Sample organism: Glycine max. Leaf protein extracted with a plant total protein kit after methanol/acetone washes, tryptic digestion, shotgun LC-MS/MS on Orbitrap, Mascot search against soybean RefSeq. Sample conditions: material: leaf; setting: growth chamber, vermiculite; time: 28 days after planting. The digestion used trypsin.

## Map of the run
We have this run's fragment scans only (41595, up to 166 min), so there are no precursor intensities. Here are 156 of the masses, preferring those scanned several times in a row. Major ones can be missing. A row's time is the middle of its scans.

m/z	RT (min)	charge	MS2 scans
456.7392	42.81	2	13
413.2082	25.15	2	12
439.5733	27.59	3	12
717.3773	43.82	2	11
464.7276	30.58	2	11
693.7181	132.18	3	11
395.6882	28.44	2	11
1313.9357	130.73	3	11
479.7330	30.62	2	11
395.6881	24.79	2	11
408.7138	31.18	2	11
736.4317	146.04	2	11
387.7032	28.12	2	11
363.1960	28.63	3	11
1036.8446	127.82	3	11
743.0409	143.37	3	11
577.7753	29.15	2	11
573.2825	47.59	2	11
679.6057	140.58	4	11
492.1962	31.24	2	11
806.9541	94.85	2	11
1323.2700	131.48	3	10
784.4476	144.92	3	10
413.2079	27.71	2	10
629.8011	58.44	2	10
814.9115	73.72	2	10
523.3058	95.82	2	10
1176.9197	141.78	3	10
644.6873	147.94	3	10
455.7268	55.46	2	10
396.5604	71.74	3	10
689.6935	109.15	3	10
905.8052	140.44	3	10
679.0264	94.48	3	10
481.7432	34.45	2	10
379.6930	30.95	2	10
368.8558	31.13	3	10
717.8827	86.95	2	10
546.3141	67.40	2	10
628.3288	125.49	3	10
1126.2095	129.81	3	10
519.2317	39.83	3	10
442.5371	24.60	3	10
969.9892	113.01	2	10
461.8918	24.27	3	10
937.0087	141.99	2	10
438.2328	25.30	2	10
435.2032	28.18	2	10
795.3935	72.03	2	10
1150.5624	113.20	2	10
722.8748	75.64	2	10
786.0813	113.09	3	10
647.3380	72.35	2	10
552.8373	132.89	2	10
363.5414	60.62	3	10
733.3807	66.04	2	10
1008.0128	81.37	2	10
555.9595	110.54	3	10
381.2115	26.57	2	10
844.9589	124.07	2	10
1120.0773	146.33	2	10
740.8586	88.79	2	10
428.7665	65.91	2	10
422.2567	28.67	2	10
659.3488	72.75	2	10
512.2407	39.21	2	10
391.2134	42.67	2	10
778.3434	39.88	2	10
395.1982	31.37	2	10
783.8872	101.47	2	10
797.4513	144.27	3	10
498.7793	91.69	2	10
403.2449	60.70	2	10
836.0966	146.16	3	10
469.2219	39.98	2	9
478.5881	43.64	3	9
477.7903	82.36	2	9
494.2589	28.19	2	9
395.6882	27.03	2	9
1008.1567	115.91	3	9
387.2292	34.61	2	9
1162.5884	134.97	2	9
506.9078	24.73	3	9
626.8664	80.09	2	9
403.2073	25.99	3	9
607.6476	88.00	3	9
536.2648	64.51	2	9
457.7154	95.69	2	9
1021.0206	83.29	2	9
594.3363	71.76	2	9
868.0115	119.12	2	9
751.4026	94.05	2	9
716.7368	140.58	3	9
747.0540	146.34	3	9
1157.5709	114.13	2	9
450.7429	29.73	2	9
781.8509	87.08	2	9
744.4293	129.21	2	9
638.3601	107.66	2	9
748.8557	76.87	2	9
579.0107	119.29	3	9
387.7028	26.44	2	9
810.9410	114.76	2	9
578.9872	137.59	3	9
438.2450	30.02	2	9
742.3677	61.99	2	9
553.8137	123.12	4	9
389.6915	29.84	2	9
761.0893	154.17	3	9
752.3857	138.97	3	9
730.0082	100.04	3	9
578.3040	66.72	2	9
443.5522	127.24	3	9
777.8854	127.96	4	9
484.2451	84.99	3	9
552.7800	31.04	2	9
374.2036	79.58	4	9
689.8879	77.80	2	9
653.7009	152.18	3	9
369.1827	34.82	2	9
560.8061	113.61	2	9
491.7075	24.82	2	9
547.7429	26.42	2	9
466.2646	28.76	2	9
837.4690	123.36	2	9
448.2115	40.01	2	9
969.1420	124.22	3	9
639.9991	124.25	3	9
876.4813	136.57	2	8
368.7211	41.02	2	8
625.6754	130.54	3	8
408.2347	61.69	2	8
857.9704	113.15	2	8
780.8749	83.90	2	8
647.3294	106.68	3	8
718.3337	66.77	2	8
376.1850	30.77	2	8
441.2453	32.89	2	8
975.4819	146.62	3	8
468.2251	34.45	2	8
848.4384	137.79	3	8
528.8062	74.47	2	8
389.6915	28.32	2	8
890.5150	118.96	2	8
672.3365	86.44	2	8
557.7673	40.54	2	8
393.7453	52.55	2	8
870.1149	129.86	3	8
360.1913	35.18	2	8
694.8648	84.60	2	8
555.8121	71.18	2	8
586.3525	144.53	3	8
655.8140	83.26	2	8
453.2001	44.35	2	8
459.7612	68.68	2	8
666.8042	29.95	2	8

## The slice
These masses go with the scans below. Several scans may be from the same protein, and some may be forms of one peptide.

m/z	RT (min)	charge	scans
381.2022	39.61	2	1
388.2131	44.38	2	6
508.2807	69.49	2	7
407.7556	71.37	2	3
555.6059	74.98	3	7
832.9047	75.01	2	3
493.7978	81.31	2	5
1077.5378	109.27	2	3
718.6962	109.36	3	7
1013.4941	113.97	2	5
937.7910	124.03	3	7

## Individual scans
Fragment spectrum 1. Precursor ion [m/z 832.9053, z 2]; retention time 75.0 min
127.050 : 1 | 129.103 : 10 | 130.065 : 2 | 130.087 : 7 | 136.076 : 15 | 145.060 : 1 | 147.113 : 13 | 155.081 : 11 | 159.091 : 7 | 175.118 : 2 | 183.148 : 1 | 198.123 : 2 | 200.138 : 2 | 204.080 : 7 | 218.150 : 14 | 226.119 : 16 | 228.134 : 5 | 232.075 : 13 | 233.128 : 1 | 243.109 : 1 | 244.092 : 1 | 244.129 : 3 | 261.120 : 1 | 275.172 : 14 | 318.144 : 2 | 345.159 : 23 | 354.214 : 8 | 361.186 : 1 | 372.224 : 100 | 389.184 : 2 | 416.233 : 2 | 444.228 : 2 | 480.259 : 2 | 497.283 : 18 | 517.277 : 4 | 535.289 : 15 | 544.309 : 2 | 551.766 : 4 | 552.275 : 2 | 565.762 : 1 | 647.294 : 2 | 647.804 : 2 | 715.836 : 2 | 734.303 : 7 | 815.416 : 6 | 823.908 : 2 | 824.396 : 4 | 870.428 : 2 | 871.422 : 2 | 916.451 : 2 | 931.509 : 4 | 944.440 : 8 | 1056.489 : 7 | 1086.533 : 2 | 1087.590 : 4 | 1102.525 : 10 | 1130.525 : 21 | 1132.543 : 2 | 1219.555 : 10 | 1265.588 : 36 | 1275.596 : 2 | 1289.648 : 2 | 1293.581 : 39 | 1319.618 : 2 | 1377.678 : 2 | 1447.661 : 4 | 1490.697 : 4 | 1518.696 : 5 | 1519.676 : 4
Interpretation: GSGSSSDRPLWYPGAK
Confidence: confident, 99%
Source protein: Chlorophyll a-b binding protein, chloroplastic (LOC100785180, I1J7A8)
Ion assignments: 372.224 -> y_4, 1293.581 -> b_12, 1265.588 -> a_12, 1130.525 -> b_11, 226.119 -> internal-PGA, 535.289 -> y_5, 136.076 -> imm Y, 218.150 -> y_2, 275.172 -> y_3, 147.113 -> y_1, 155.081 -> internal-PG, 1102.525 -> a_11, 129.103 -> y_1-18, 944.440 -> b_10, 354.214 -> y_4-18, 734.303 -> b_8, 130.087 -> y_1-17, 159.091 -> imm W, 1518.696 -> b_15, 1447.661 -> b_14, 824.396 -> p-17^2+, 1490.697 -> a_15, 931.509 -> y_8, 1087.590 -> y_9, 544.309 -> y_9^2+, 823.908 -> p-18^2+, 916.451 -> a_10, 647.294 -> b_12^2+, 200.138 -> y_2-18, 1289.648 -> y_11, 318.144 -> internal-YPG, 1275.596 -> b_12-18, 389.184 -> internal-YPGA, 565.762 -> b_11^2+, 145.060 -> b_2, 127.050 -> b_2-18

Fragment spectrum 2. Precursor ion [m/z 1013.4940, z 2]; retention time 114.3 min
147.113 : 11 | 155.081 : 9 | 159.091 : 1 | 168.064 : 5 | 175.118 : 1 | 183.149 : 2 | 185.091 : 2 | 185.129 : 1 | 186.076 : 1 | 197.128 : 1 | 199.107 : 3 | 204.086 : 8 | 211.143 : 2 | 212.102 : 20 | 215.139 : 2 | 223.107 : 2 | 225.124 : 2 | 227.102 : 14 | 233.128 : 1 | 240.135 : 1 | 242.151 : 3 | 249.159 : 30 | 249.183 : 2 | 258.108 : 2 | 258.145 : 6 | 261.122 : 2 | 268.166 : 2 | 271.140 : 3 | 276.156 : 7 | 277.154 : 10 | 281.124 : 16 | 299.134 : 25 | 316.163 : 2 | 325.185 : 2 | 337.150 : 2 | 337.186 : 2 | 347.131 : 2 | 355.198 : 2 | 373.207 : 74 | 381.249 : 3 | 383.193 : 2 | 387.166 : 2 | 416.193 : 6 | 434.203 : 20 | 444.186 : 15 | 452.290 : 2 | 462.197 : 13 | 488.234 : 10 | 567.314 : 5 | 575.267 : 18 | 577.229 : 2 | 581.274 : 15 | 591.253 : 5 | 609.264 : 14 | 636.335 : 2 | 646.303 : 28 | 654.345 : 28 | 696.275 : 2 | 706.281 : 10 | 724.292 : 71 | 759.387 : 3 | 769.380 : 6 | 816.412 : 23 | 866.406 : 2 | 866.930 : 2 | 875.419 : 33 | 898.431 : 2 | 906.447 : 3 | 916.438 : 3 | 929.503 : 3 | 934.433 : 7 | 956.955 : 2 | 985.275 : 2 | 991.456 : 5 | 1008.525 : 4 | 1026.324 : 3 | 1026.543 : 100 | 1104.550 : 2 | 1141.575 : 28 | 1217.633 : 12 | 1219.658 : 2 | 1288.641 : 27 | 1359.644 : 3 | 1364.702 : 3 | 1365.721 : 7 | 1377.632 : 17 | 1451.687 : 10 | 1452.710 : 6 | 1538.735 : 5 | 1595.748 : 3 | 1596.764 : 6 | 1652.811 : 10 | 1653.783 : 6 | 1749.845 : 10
Interpretation: LYPGGSYFDPLGLASDPEK
Confidence: confident, 99%
Source protein: Chlorophyll a-b binding protein, chloroplastic (LOC100785180, I1J7A8)
Ion assignments: 1026.543 -> y_10, 373.207 -> y_3, 875.419 -> y_17^2+, 249.159 -> a_2, 1141.575 -> y_11, 646.303 -> y_6, 1288.641 -> y_12, 299.134 -> internal-PGGS, 816.412 -> y_8, 212.102 -> internal-PGG, 575.267 -> y_5, 609.264 -> internal-PGGSYF, 227.102 -> internal-PE, 462.197 -> internal-PGGSY, 147.113 -> y_1, 1749.845 -> y_17, 277.154 -> b_2, 488.234 -> y_4, 1451.687 -> y_13, 155.081 -> internal-PG, 276.156 -> y_2, 1653.783 -> b_16, 258.145 -> y_2-18, 1538.735 -> b_15, 1008.525 -> y_10-18, 759.387 -> y_7, 199.107 -> internal-PE-28, 242.151 -> internal-GLA, 929.503 -> y_9, 381.249 -> internal-PLGL, 1595.748 -> y_15, 452.290 -> internal-PLGLA, 211.143 -> internal-PL, 866.406 -> y_17-18^2+, 956.955 -> y_18^2+, 355.198 -> y_3-18, 183.149 -> internal-PL-28, 268.166 -> internal-PLG, 261.122 -> internal-YP, 383.193 -> internal-DPLG, 185.129 -> internal-LA, 233.128 -> internal-YP-28

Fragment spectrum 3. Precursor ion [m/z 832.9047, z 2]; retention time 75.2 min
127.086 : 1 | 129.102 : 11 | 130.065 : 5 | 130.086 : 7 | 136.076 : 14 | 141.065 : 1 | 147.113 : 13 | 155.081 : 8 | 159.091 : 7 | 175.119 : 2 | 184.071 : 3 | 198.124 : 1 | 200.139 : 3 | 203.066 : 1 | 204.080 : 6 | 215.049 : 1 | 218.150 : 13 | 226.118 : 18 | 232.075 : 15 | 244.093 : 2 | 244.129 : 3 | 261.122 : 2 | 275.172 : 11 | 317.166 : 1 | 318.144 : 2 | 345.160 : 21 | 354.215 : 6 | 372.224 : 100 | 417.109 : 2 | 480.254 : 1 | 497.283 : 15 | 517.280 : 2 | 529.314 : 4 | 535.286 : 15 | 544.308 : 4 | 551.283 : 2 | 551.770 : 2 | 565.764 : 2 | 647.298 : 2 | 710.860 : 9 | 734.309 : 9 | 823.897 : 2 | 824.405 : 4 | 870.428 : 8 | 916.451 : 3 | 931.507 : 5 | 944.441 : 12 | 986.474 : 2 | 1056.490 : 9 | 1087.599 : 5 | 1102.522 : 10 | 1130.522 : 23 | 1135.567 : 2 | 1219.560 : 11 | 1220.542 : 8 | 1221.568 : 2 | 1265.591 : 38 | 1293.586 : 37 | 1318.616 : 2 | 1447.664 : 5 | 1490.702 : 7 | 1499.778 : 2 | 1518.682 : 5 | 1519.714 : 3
The same precursor as scan 1 and at about the same time. Shared peaks include that scan's y_1, y_2, y_3, y_4, y_5, y_8, y_9 and y_9^2+.
Interpretation: GSGSSSDRPLWYPGAK
Confidence: confident, 99%
Source protein: Chlorophyll a-b binding protein, chloroplastic (LOC100785180, I1J7A8)
Ion assignments: 372.224 -> y_4, 1265.591 -> a_12, 1293.586 -> b_12, 1130.522 -> b_11, 226.118 -> internal-PGA, 535.286 -> y_5, 136.076 -> imm Y, 218.150 -> y_2, 147.113 -> y_1, 944.441 -> b_10, 275.172 -> y_3, 129.102 -> y_1-18, 1102.522 -> a_11, 734.309 -> b_8, 155.081 -> internal-PG, 130.086 -> y_1-17, 159.091 -> imm W, 1490.702 -> a_15, 354.215 -> y_4-18, 1518.682 -> b_15, 1087.599 -> y_9, 1447.664 -> b_14, 931.507 -> y_8, 544.308 -> y_9^2+, 200.139 -> y_2-18, 916.451 -> a_10, 184.071 -> b_3-18, 647.298 -> b_12^2+, 823.897 -> p-18^2+, 565.764 -> b_11^2+, 261.122 -> internal-YP, 318.144 -> internal-YPG, 127.086 -> internal-PG-28, 203.066 -> internal-SD

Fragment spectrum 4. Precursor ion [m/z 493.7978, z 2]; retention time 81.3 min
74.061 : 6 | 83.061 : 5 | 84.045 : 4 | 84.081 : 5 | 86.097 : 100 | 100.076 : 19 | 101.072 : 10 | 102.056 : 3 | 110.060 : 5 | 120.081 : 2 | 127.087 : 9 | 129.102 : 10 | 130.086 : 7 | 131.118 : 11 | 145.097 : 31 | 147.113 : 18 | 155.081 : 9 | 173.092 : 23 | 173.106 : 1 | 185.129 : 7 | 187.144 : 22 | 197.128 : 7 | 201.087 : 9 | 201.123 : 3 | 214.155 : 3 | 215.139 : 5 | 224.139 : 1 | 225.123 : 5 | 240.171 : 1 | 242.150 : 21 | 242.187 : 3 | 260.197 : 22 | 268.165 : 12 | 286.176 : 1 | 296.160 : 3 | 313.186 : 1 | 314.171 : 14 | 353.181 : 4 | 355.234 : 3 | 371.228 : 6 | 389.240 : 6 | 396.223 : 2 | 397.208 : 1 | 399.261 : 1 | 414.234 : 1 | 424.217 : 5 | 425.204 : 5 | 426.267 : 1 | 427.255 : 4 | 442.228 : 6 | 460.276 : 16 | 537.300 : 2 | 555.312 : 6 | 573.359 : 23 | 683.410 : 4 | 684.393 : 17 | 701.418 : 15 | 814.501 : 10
Interpretation: ATLQLAEIK
Confidence: confident, 99%
Source protein: Chlorophyll a-b binding protein, chloroplastic (LOC100785180, I1J7A8)
Ion assignments: 86.097 -> imm L/I, 145.097 -> a_2, 173.092 -> b_2, 573.359 -> y_5, 260.197 -> y_2, 187.144 -> internal-TL-28, 242.150 -> internal-LQ, 147.113 -> y_1, 684.393 -> y_6-17, 460.276 -> y_4, 701.418 -> y_6, 314.171 -> internal-LAE, 268.165 -> b_3-18, 101.072 -> imm Q, 814.501 -> y_7, 129.102 -> y_1-18, 155.081 -> b_2-18, 201.087 -> internal-AE, 130.086 -> y_1-17, 197.128 -> internal-TL-18, 185.129 -> internal-LA, 74.061 -> imm T, 371.228 -> y_3-18, 442.228 -> internal-QLAE, 389.240 -> y_3, 84.081 -> imm K-17, 215.139 -> internal-TL, 683.410 -> y_6-18, 84.045 -> imm E-18, 427.255 -> internal-LAEI, 355.234 -> internal-LQL, 296.160 -> internal-LAE-18, 214.155 -> internal-LQ-28, 102.056 -> imm E, 242.187 -> y_2-18, 396.223 -> b_4-18, 313.186 -> internal-QLA, 414.234 -> b_4, 286.176 -> b_3, 397.208 -> b_4-17

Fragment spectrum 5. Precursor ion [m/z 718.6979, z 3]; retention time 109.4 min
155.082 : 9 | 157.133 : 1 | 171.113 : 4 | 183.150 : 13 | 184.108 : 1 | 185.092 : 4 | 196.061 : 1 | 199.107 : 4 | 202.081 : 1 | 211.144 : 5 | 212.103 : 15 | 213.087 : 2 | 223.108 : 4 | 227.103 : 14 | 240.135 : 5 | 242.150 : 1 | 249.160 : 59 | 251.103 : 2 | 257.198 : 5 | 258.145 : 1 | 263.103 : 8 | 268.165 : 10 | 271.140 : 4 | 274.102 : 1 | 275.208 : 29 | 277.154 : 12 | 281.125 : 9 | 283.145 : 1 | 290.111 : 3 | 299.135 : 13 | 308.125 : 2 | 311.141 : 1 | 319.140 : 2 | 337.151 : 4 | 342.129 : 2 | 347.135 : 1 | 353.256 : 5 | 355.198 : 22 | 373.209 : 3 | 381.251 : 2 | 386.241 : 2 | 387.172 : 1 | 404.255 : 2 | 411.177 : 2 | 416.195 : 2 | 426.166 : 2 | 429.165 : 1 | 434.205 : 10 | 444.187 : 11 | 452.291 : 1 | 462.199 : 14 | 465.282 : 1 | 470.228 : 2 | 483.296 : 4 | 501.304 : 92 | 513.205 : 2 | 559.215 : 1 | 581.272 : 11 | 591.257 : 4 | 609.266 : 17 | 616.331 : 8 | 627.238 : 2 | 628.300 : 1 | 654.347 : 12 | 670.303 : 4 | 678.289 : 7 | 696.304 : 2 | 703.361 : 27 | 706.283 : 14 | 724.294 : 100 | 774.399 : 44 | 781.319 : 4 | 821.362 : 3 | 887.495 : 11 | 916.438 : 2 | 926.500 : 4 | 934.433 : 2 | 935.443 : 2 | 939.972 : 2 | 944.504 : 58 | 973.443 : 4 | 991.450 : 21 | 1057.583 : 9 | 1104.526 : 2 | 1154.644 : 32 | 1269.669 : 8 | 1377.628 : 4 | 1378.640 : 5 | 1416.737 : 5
Against scan 2, the neutral mass is about 128.10 Da heavier. Shared peaks include that scan's b_2. Shifted by that mass: that scan's y_1 to 275.208 (y_2 here), y_2 to 404.255 (y_3 here), y_3 to 501.304 (y_4 here), y_4 to 616.331 (y_5 here), y_5 to 703.361 (y_6 here).
Interpretation: LYPGGSYFDPLGLASDPEKK
Confidence: confident, 99%
Source protein: Chlorophyll a-b binding protein, chloroplastic (LOC100785180, I1J7A8)
Ion assignments: 501.304 -> y_4, 249.160 -> a_2, 944.504 -> y_9, 774.399 -> y_7, 1154.644 -> y_11, 275.208 -> y_2, 703.361 -> y_6, 355.198 -> internal-PEK, 609.266 -> internal-PGGSYF, 212.103 -> internal-PGG, 462.199 -> internal-PGGSY, 227.103 -> internal-PE, 299.135 -> internal-PGGS, 183.150 -> internal-PL-28, 277.154 -> b_2, 268.165 -> internal-PLG, 155.082 -> internal-PG, 1057.583 -> y_10, 263.103 -> internal-FD, 616.331 -> y_5, 1269.669 -> y_12, 240.135 -> internal-EK-18, 1416.737 -> y_13, 211.144 -> internal-PL, 257.198 -> y_2-18, 171.113 -> internal-LG, 199.107 -> internal-PE-28, 483.296 -> y_4-18, 223.108 -> internal-SY-28, 926.500 -> y_9-18, 185.092 -> internal-DP-28, 290.111 -> internal-GSY-18, 404.255 -> y_3, 470.228 -> internal-DPEK, 381.251 -> internal-PLGL, 308.125 -> internal-GSY, 251.103 -> internal-SY, 342.129 -> internal-DPE, 213.087 -> internal-DP, 426.166 -> internal-YFD, 386.241 -> y_3-18, 429.165 -> internal-SDPE, 242.150 -> y_4-18^2+, 311.141 -> internal-YF, 202.081 -> internal-GGS, 258.145 -> internal-EK, 274.102 -> internal-ASD, 283.145 -> internal-YF-28

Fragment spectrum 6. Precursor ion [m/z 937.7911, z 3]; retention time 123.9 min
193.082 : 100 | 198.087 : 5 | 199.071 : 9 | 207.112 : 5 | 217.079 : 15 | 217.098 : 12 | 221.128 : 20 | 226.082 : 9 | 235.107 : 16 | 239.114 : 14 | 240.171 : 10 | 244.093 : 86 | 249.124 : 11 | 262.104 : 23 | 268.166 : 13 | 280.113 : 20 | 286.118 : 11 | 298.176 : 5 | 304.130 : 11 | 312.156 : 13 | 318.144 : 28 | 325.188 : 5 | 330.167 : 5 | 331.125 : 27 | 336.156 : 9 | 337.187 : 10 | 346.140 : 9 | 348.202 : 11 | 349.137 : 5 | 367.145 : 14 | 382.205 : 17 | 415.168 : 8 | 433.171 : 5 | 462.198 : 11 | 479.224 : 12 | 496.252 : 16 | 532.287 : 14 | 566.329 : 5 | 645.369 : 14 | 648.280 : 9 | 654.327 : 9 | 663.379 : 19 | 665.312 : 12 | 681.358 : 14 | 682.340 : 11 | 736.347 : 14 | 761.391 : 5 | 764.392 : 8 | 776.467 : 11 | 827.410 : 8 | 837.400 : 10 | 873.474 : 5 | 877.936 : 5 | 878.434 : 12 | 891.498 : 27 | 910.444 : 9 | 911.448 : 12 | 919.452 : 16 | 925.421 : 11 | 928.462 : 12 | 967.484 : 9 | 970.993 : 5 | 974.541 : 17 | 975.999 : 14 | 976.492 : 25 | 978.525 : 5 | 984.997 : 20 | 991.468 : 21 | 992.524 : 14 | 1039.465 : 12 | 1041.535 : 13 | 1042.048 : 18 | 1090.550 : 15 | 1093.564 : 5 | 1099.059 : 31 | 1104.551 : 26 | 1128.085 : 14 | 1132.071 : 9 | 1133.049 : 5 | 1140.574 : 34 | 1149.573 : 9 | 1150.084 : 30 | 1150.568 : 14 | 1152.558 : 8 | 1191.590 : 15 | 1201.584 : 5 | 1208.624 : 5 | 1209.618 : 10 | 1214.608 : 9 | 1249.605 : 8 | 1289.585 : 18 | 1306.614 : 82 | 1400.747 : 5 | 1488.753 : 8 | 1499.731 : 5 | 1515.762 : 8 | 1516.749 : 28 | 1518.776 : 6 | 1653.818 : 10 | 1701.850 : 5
Interpretation: GPLNNWATHLSDPLHTTIIDTFSSSS
Confidence: confident, 99%
Source protein: Chlorophyll a-b binding protein, chloroplastic (LOC100785180, I1J7A8)
Ion assignments: 193.082 -> y_2, 1306.614 -> b_12, 1140.574 -> b_21-18^2+, 1099.059 -> b_20^2+, 1516.749 -> b_14, 318.144 -> internal-TFS-18, 1104.551 -> b_10, 976.492 -> b_18-17^2+, 262.104 -> y_3-18, 991.468 -> b_9, 280.113 -> y_3, 984.997 -> b_18^2+, 221.128 -> internal-TF-28, 663.379 -> internal-PLHTTI, 1289.585 -> b_12-17, 382.205 -> b_4, 496.252 -> b_5, 235.107 -> internal-FS, 919.452 -> b_17-18^2+, 1191.590 -> b_11, 1090.550 -> b_20-17^2+, 367.145 -> y_4, 239.114 -> internal-TH, 975.999 -> b_18-18^2+, 736.347 -> b_7-17, 312.156 -> internal-IDT-18, 268.166 -> b_3, 1041.535 -> b_19^2+, 217.098 -> internal-FS-18, 665.312 -> b_6-17, 479.224 -> b_5-17, 928.462 -> b_17^2+, 682.340 -> b_6, 348.202 -> internal-PLH, 249.124 -> internal-TF, 1653.818 -> b_15, 240.171 -> a_3, 837.400 -> b_8-17, 336.156 -> internal-TFS, 1214.608 -> b_22-17^2+, 1149.573 -> b_21^2+, 1488.753 -> a_14, 827.410 -> b_15^2+, 349.137 -> y_4-18, 330.167 -> internal-IDT, 1499.731 -> b_14-17, 877.936 -> b_16^2+, 207.112 -> internal-FS-28, 325.188 -> internal-PLN

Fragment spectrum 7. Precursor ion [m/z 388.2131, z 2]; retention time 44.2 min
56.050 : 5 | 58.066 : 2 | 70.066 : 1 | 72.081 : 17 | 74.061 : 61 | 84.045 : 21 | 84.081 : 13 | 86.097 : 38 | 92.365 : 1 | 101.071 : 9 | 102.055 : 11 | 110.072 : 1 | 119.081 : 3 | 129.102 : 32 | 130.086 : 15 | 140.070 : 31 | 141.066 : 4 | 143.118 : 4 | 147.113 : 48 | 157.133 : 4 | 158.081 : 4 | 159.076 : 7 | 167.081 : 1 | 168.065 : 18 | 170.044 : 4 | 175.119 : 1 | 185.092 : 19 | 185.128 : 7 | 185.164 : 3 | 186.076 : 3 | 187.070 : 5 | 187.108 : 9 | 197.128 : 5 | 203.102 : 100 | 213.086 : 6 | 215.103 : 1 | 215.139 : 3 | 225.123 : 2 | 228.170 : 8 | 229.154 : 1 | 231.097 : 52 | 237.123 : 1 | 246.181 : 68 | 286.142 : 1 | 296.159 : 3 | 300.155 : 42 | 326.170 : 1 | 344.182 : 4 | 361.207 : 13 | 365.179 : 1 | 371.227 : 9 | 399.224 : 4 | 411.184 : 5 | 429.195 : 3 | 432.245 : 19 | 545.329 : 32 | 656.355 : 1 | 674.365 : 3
Interpretation: TELADVK
Confidence: confident, 99%
Source protein: Chlorophyll a-b binding protein, chloroplastic (LOC100785180, I1J7A8)
Ion assignments: 203.102 -> a_2, 246.181 -> y_2, 74.061 -> a_1, 231.097 -> b_2, 147.113 -> y_1, 300.155 -> internal-LAD, 86.097 -> imm L/I, 129.102 -> y_1-18, 545.329 -> y_5, 84.045 -> imm E-18, 432.245 -> y_4, 72.081 -> imm V, 130.086 -> y_1-17, 361.207 -> y_3, 84.081 -> imm K-17, 102.055 -> imm E, 187.108 -> internal-DV-28, 228.170 -> y_2-18, 185.128 -> internal-LA, 159.076 -> internal-AD-28, 213.086 -> b_2-18, 187.070 -> internal-AD, 157.133 -> internal-LA-28, 344.182 -> b_3, 399.224 -> internal-LADV, 429.195 -> internal-ELAD, 674.365 -> y_6, 656.355 -> y_6-18, 229.154 -> y_2-17, 326.170 -> b_3-18, 215.103 -> internal-DV

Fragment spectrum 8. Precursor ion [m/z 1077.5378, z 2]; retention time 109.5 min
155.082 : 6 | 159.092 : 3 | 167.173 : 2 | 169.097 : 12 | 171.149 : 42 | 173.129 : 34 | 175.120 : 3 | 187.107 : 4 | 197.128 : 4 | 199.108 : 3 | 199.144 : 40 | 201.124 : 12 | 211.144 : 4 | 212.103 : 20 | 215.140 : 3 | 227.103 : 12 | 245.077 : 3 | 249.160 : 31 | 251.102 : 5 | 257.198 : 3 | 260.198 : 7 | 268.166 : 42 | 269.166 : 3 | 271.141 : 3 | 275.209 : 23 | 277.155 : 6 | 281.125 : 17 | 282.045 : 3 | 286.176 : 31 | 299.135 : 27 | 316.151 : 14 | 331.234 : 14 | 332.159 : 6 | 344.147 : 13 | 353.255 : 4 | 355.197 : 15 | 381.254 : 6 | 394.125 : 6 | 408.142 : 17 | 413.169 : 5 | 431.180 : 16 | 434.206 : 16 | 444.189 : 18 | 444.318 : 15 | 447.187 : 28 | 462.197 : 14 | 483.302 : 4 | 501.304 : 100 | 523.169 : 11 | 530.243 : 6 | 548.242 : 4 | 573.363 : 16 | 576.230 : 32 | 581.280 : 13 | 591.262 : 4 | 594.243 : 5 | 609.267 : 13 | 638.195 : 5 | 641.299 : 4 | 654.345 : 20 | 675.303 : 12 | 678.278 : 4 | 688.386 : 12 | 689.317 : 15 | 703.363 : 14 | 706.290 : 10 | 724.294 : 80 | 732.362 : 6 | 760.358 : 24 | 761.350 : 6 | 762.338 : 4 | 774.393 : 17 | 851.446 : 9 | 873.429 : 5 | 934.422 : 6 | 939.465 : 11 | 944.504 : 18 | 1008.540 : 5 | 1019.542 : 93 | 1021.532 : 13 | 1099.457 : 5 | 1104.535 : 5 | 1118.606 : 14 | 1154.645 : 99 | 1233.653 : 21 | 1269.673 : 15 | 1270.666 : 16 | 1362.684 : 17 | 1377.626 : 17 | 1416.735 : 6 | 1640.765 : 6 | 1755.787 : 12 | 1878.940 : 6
The same neutral mass as scan 5, at another charge and at about the same time. Recurring here: that scan's y_2, y_4, y_6, y_7, y_9, y_11, y_12 and y_13.
Interpretation: LYPGGSYFDPLGLASDPEKK
Confidence: fairly confident, 90%
Source protein: Chlorophyll a-b binding protein, chloroplastic (LOC100785180, I1J7A8)
Ion assignments: 501.304 -> y_4, 1154.645 -> y_11, 268.166 -> internal-PLG, 249.160 -> a_2, 299.135 -> internal-PGGS, 275.209 -> y_2, 212.103 -> internal-PGG, 944.504 -> y_9, 1362.684 -> b_13-18, 774.393 -> y_7, 1270.666 -> y_12 M+1, 355.197 -> internal-PEK, 1269.673 -> y_12, 703.363 -> y_6, 462.197 -> internal-PGGSY, 609.267 -> internal-PGGSYF, 939.465 -> y_18^2+, 1416.735 -> y_13, 277.155 -> b_2, 257.198 -> y_2-18
Apparently also in the isolation window: VVSIDDYEDVPAYDELALK (2+, m/z 1077.53): 199.144 -> b_2, 260.198 -> y_2, 286.176 -> b_3, 331.234 -> y_3, 444.318 -> y_4, 573.363 -> y_5, 688.386 -> y_6, 1019.542 -> y_9, 1118.606 -> y_10, 1640.765 -> y_14, 1755.787 -> y_15

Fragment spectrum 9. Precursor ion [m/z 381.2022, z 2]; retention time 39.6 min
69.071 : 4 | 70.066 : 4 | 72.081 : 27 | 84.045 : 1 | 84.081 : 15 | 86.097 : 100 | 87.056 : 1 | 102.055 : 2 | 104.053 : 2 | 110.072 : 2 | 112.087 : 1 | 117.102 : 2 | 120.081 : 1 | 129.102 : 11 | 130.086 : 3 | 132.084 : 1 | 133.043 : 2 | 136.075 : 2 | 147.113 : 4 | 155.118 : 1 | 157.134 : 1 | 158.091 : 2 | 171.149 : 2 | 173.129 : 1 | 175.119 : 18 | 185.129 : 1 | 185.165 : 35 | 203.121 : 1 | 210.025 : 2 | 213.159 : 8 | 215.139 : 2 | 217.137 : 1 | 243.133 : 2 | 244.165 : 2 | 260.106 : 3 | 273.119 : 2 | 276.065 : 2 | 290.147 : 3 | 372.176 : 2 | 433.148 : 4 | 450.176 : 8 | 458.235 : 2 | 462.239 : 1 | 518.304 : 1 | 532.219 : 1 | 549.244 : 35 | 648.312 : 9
Interpretation: no confident match

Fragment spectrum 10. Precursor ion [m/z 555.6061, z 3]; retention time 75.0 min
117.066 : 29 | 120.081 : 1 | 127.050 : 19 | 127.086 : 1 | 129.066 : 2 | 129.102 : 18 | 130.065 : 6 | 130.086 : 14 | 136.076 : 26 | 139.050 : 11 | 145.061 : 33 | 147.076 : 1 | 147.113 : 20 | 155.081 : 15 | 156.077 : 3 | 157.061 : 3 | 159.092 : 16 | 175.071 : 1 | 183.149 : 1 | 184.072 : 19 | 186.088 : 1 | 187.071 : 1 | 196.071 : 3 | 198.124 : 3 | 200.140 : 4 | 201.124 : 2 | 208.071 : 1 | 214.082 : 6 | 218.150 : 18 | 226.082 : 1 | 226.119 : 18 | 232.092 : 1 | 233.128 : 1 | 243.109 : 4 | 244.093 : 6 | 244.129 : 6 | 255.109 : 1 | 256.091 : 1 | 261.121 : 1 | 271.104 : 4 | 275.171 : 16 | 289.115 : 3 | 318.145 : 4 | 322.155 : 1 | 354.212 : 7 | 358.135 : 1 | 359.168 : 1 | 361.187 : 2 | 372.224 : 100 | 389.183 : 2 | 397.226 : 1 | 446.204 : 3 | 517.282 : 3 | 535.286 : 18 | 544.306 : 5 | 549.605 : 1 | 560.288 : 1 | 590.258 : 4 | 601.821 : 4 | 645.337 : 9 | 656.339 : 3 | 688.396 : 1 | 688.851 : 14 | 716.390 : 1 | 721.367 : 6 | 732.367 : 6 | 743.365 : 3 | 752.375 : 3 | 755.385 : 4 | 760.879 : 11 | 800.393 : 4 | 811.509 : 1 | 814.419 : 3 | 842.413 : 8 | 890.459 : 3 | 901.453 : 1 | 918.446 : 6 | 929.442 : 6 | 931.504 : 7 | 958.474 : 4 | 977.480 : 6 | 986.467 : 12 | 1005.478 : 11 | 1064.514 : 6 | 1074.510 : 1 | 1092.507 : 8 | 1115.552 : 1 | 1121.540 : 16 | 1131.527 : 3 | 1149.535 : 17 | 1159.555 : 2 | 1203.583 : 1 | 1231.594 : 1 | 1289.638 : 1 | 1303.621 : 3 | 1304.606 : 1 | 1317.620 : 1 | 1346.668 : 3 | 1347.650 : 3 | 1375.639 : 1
The same neutral mass as scan 1, at another charge and at about the same time. Shared peaks include that scan's b_2, y_1, y_2, y_3, y_4, y_5, y_8 and y_9^2+.
Interpretation: GSGSSSDRPLWYPGAK
Confidence: confident, 99%
Source protein: Chlorophyll a-b binding protein, chloroplastic (LOC100785180, I1J7A8)
Ion assignments: 372.224 -> y_4, 145.061 -> b_2, 117.066 -> a_2, 136.076 -> imm Y, 147.113 -> y_1, 127.050 -> b_2-18, 184.072 -> b_3-18, 218.150 -> y_2, 129.102 -> y_1-18, 226.119 -> internal-PGA, 535.286 -> y_5, 159.092 -> imm W, 275.171 -> y_3, 155.081 -> internal-PG, 688.851 -> y_12^2+, 130.086 -> y_1-17, 760.879 -> y_14^2+, 645.337 -> y_11^2+, 354.212 -> y_4-18, 931.504 -> y_8, 732.367 -> y_13^2+, 214.082 -> internal-SGS-18, 721.367 -> y_6, 544.306 -> y_9^2+, 200.140 -> y_2-18, 271.104 -> b_4-18, 318.145 -> internal-YPG, 601.821 -> y_10^2+, 157.061 -> internal-SS-18, 289.115 -> b_4, 361.187 -> y_6^2+, 129.066 -> internal-GA, 201.124 -> y_2-17, 389.183 -> internal-YPGA, 397.226 -> internal-PLW, 261.121 -> a_4, 127.086 -> internal-PG-28, 147.076 -> internal-SS-28, 358.135 -> b_5-18, 359.168 -> internal-SDR, 549.605 -> p-18^3+, 560.288 -> internal-PLWY, 232.092 -> internal-SGS, 175.071 -> internal-SS

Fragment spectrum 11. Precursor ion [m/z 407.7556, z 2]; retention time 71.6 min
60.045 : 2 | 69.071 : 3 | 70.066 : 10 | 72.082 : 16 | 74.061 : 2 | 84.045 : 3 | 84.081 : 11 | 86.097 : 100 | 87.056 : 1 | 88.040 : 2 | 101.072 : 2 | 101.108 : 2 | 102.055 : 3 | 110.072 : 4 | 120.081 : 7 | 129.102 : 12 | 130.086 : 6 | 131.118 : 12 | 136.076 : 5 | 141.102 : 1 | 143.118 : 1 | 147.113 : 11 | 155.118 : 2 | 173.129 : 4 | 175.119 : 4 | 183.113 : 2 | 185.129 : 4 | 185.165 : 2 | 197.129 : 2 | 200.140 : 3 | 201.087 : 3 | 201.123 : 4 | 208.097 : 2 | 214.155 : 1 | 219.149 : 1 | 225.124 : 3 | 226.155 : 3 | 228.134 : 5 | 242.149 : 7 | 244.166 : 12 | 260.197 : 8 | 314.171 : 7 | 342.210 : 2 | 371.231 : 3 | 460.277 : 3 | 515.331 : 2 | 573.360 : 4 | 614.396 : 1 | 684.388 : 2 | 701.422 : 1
Against scan 4, the neutral mass is about 172.08 Da lighter. The peaks in common include scan 4's y_1, y_2, y_4, y_5 and y_6. Shifted by that mass: scan 4's b_4 to 242.149 (b_2 here).
Interpretation: LQLAEIK
Confidence: fairly confident, 85%
Source protein: Chlorophyll a-b binding protein, chloroplastic (LOC100785180, I1J7A8)
Ion assignments: 86.097 -> imm L/I, 129.102 -> y_1-18, 84.081 -> imm K-17, 147.113 -> y_1, 260.197 -> y_2, 314.171 -> internal-LAE, 242.149 -> b_2, 130.086 -> y_1-17, 573.360 -> y_5, 185.129 -> internal-LA, 460.277 -> y_4, 201.087 -> internal-AE, 102.055 -> imm E, 84.045 -> imm E-18, 371.231 -> y_3-18, 225.124 -> b_2-17, 101.072 -> imm Q, 684.388 -> y_6-17, 101.108 -> imm K, 342.210 -> y_6-18^2+, 701.422 -> y_6, 214.155 -> a_2

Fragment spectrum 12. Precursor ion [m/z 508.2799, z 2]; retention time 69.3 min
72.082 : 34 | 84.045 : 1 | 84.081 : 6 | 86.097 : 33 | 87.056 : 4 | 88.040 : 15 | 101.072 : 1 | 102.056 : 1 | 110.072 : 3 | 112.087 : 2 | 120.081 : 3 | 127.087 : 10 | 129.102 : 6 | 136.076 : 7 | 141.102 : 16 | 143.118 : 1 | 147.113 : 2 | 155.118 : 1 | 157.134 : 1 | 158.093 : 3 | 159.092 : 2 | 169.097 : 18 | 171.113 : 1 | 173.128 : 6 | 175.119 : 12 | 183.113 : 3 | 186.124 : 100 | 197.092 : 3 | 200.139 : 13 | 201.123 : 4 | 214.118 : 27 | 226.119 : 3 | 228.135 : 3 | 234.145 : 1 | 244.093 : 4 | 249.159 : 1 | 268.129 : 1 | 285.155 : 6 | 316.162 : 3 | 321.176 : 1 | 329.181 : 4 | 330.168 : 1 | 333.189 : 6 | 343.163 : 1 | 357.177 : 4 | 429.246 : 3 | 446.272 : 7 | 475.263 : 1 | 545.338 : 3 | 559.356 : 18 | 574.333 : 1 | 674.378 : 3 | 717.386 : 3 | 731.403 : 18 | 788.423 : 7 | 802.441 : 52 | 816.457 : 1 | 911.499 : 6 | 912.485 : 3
Interpretation: NVAGDIIGTR
Confidence: confident, 99%
Source protein: Chlorophyll a-b binding protein, chloroplastic (LOC100785180, I1J7A8)
Ion assignments: 186.124 -> a_2, 802.441 -> y_8, 72.082 -> imm V, 86.097 -> imm L/I, 214.118 -> b_2, 559.356 -> y_5, 731.403 -> y_7, 88.040 -> imm D, 175.119 -> y_1, 446.272 -> y_4, 285.155 -> b_3, 333.189 -> y_3, 87.056 -> a_1, 357.177 -> internal-AGDI, 329.181 -> y_6-17^2+, 244.093 -> internal-AGD, 228.135 -> internal-VAG, 316.162 -> y_3-17, 429.246 -> y_4-17, 158.093 -> y_1-17, 674.378 -> y_6, 197.092 -> b_2-17, 112.087 -> imm R-17, 171.113 -> internal-VA, 268.129 -> b_3-17, 143.118 -> internal-VA-28, 343.163 -> internal-VAGD

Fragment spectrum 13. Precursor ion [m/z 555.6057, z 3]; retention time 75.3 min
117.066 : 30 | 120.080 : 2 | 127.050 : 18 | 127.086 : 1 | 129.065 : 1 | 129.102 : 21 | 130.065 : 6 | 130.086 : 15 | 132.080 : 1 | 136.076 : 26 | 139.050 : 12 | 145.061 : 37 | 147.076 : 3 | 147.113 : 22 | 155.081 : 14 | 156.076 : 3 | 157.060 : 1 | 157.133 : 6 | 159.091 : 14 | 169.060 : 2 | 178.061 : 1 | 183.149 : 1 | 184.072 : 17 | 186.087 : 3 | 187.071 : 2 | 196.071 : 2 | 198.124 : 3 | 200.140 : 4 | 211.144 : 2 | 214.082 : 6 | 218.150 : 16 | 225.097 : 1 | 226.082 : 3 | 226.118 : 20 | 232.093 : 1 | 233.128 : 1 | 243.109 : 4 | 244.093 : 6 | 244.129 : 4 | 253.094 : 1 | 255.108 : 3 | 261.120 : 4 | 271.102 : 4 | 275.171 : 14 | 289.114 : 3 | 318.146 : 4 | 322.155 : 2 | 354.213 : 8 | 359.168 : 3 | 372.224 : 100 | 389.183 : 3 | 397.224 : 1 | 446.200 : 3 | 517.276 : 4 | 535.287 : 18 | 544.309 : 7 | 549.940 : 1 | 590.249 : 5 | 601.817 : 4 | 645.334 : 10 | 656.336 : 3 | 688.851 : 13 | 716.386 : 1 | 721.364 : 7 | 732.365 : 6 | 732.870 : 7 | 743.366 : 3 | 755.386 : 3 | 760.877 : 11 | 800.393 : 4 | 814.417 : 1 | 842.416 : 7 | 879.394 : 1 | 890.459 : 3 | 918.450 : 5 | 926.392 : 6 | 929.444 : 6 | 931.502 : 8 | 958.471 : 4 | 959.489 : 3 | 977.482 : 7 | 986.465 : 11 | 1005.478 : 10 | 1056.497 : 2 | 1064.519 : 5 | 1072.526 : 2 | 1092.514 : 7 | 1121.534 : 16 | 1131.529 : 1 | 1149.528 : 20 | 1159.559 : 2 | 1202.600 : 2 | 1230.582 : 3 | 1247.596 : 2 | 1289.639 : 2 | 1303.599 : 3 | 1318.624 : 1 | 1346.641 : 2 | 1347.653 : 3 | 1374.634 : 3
The same neutral mass as scan 3, at another charge and at about the same time. Recurring here: that scan's y_1, y_2, y_3, y_4, y_5, y_8 and y_9^2+.
Interpretation: GSGSSSDRPLWYPGAK
Confidence: confident, 99%
Source protein: Chlorophyll a-b binding protein, chloroplastic (LOC100785180, I1J7A8)
Ion assignments: 372.224 -> y_4, 145.061 -> b_2, 117.066 -> a_2, 136.076 -> imm Y, 147.113 -> y_1, 129.102 -> y_1-18, 226.118 -> internal-PGA, 535.287 -> y_5, 127.050 -> b_2-18, 184.072 -> b_3-18, 218.150 -> y_2, 130.086 -> y_1-17, 159.091 -> imm W, 155.081 -> internal-PG, 275.171 -> y_3, 688.851 -> y_12^2+, 760.877 -> y_14^2+, 645.334 -> y_11^2+, 354.213 -> y_4-18, 931.502 -> y_8, 732.870 -> y_13^2+ M+1, 721.364 -> y_6, 544.309 -> y_9^2+, 732.365 -> y_13^2+, 214.082 -> internal-SGS-18, 271.102 -> b_4-18, 601.817 -> y_10^2+, 200.140 -> y_2-18, 261.120 -> a_4, 318.146 -> internal-YPG, 446.200 -> internal-SSDR, 289.114 -> b_4, 389.183 -> internal-YPGA, 359.168 -> internal-SDR, 211.144 -> internal-PL, 232.093 -> internal-SGS, 397.224 -> internal-PLW, 129.065 -> internal-GA, 183.149 -> internal-PL-28, 127.086 -> internal-PG-28

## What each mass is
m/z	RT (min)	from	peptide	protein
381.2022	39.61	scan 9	unlabelled	-
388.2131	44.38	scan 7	TELADVK	Chlorophyll a-b binding protein, chloroplastic (I1J7A8)
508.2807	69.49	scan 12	NVAGDIIGTR	Chlorophyll a-b binding protein, chloroplastic (I1J7A8)
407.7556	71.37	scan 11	LQLAEIK	Chlorophyll a-b binding protein, chloroplastic (I1J7A8)
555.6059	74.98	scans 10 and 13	GSGSSSDRPLWYPGAK	Chlorophyll a-b binding protein, chloroplastic (I1J7A8)
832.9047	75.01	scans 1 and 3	GSGSSSDRPLWYPGAK	Chlorophyll a-b binding protein, chloroplastic (I1J7A8)
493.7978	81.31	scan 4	ATLQLAEIK	Chlorophyll a-b binding protein, chloroplastic (I1J7A8)
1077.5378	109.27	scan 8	LYPGGSYFDPLGLASDPEKK	Chlorophyll a-b binding protein, chloroplastic (I1J7A8)
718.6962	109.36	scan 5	LYPGGSYFDPLGLASDPEKK	Chlorophyll a-b binding protein, chloroplastic (I1J7A8)
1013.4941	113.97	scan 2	LYPGGSYFDPLGLASDPEK	Chlorophyll a-b binding protein, chloroplastic (I1J7A8)
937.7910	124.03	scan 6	GPLNNWATHLSDPLHTTIIDTFSSSS	Chlorophyll a-b binding protein, chloroplastic (I1J7A8)

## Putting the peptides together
- Scans 1, 2, 3, 4, 5, 6, 7, 8, 10, 11, 12 and 13: 8 peptides of Chlorophyll a-b binding protein, chloroplastic (LOC100785180, I1J7A8). These scans cover residues 47-62, 103-119, 215-243 and 265-290 of its 290 residues.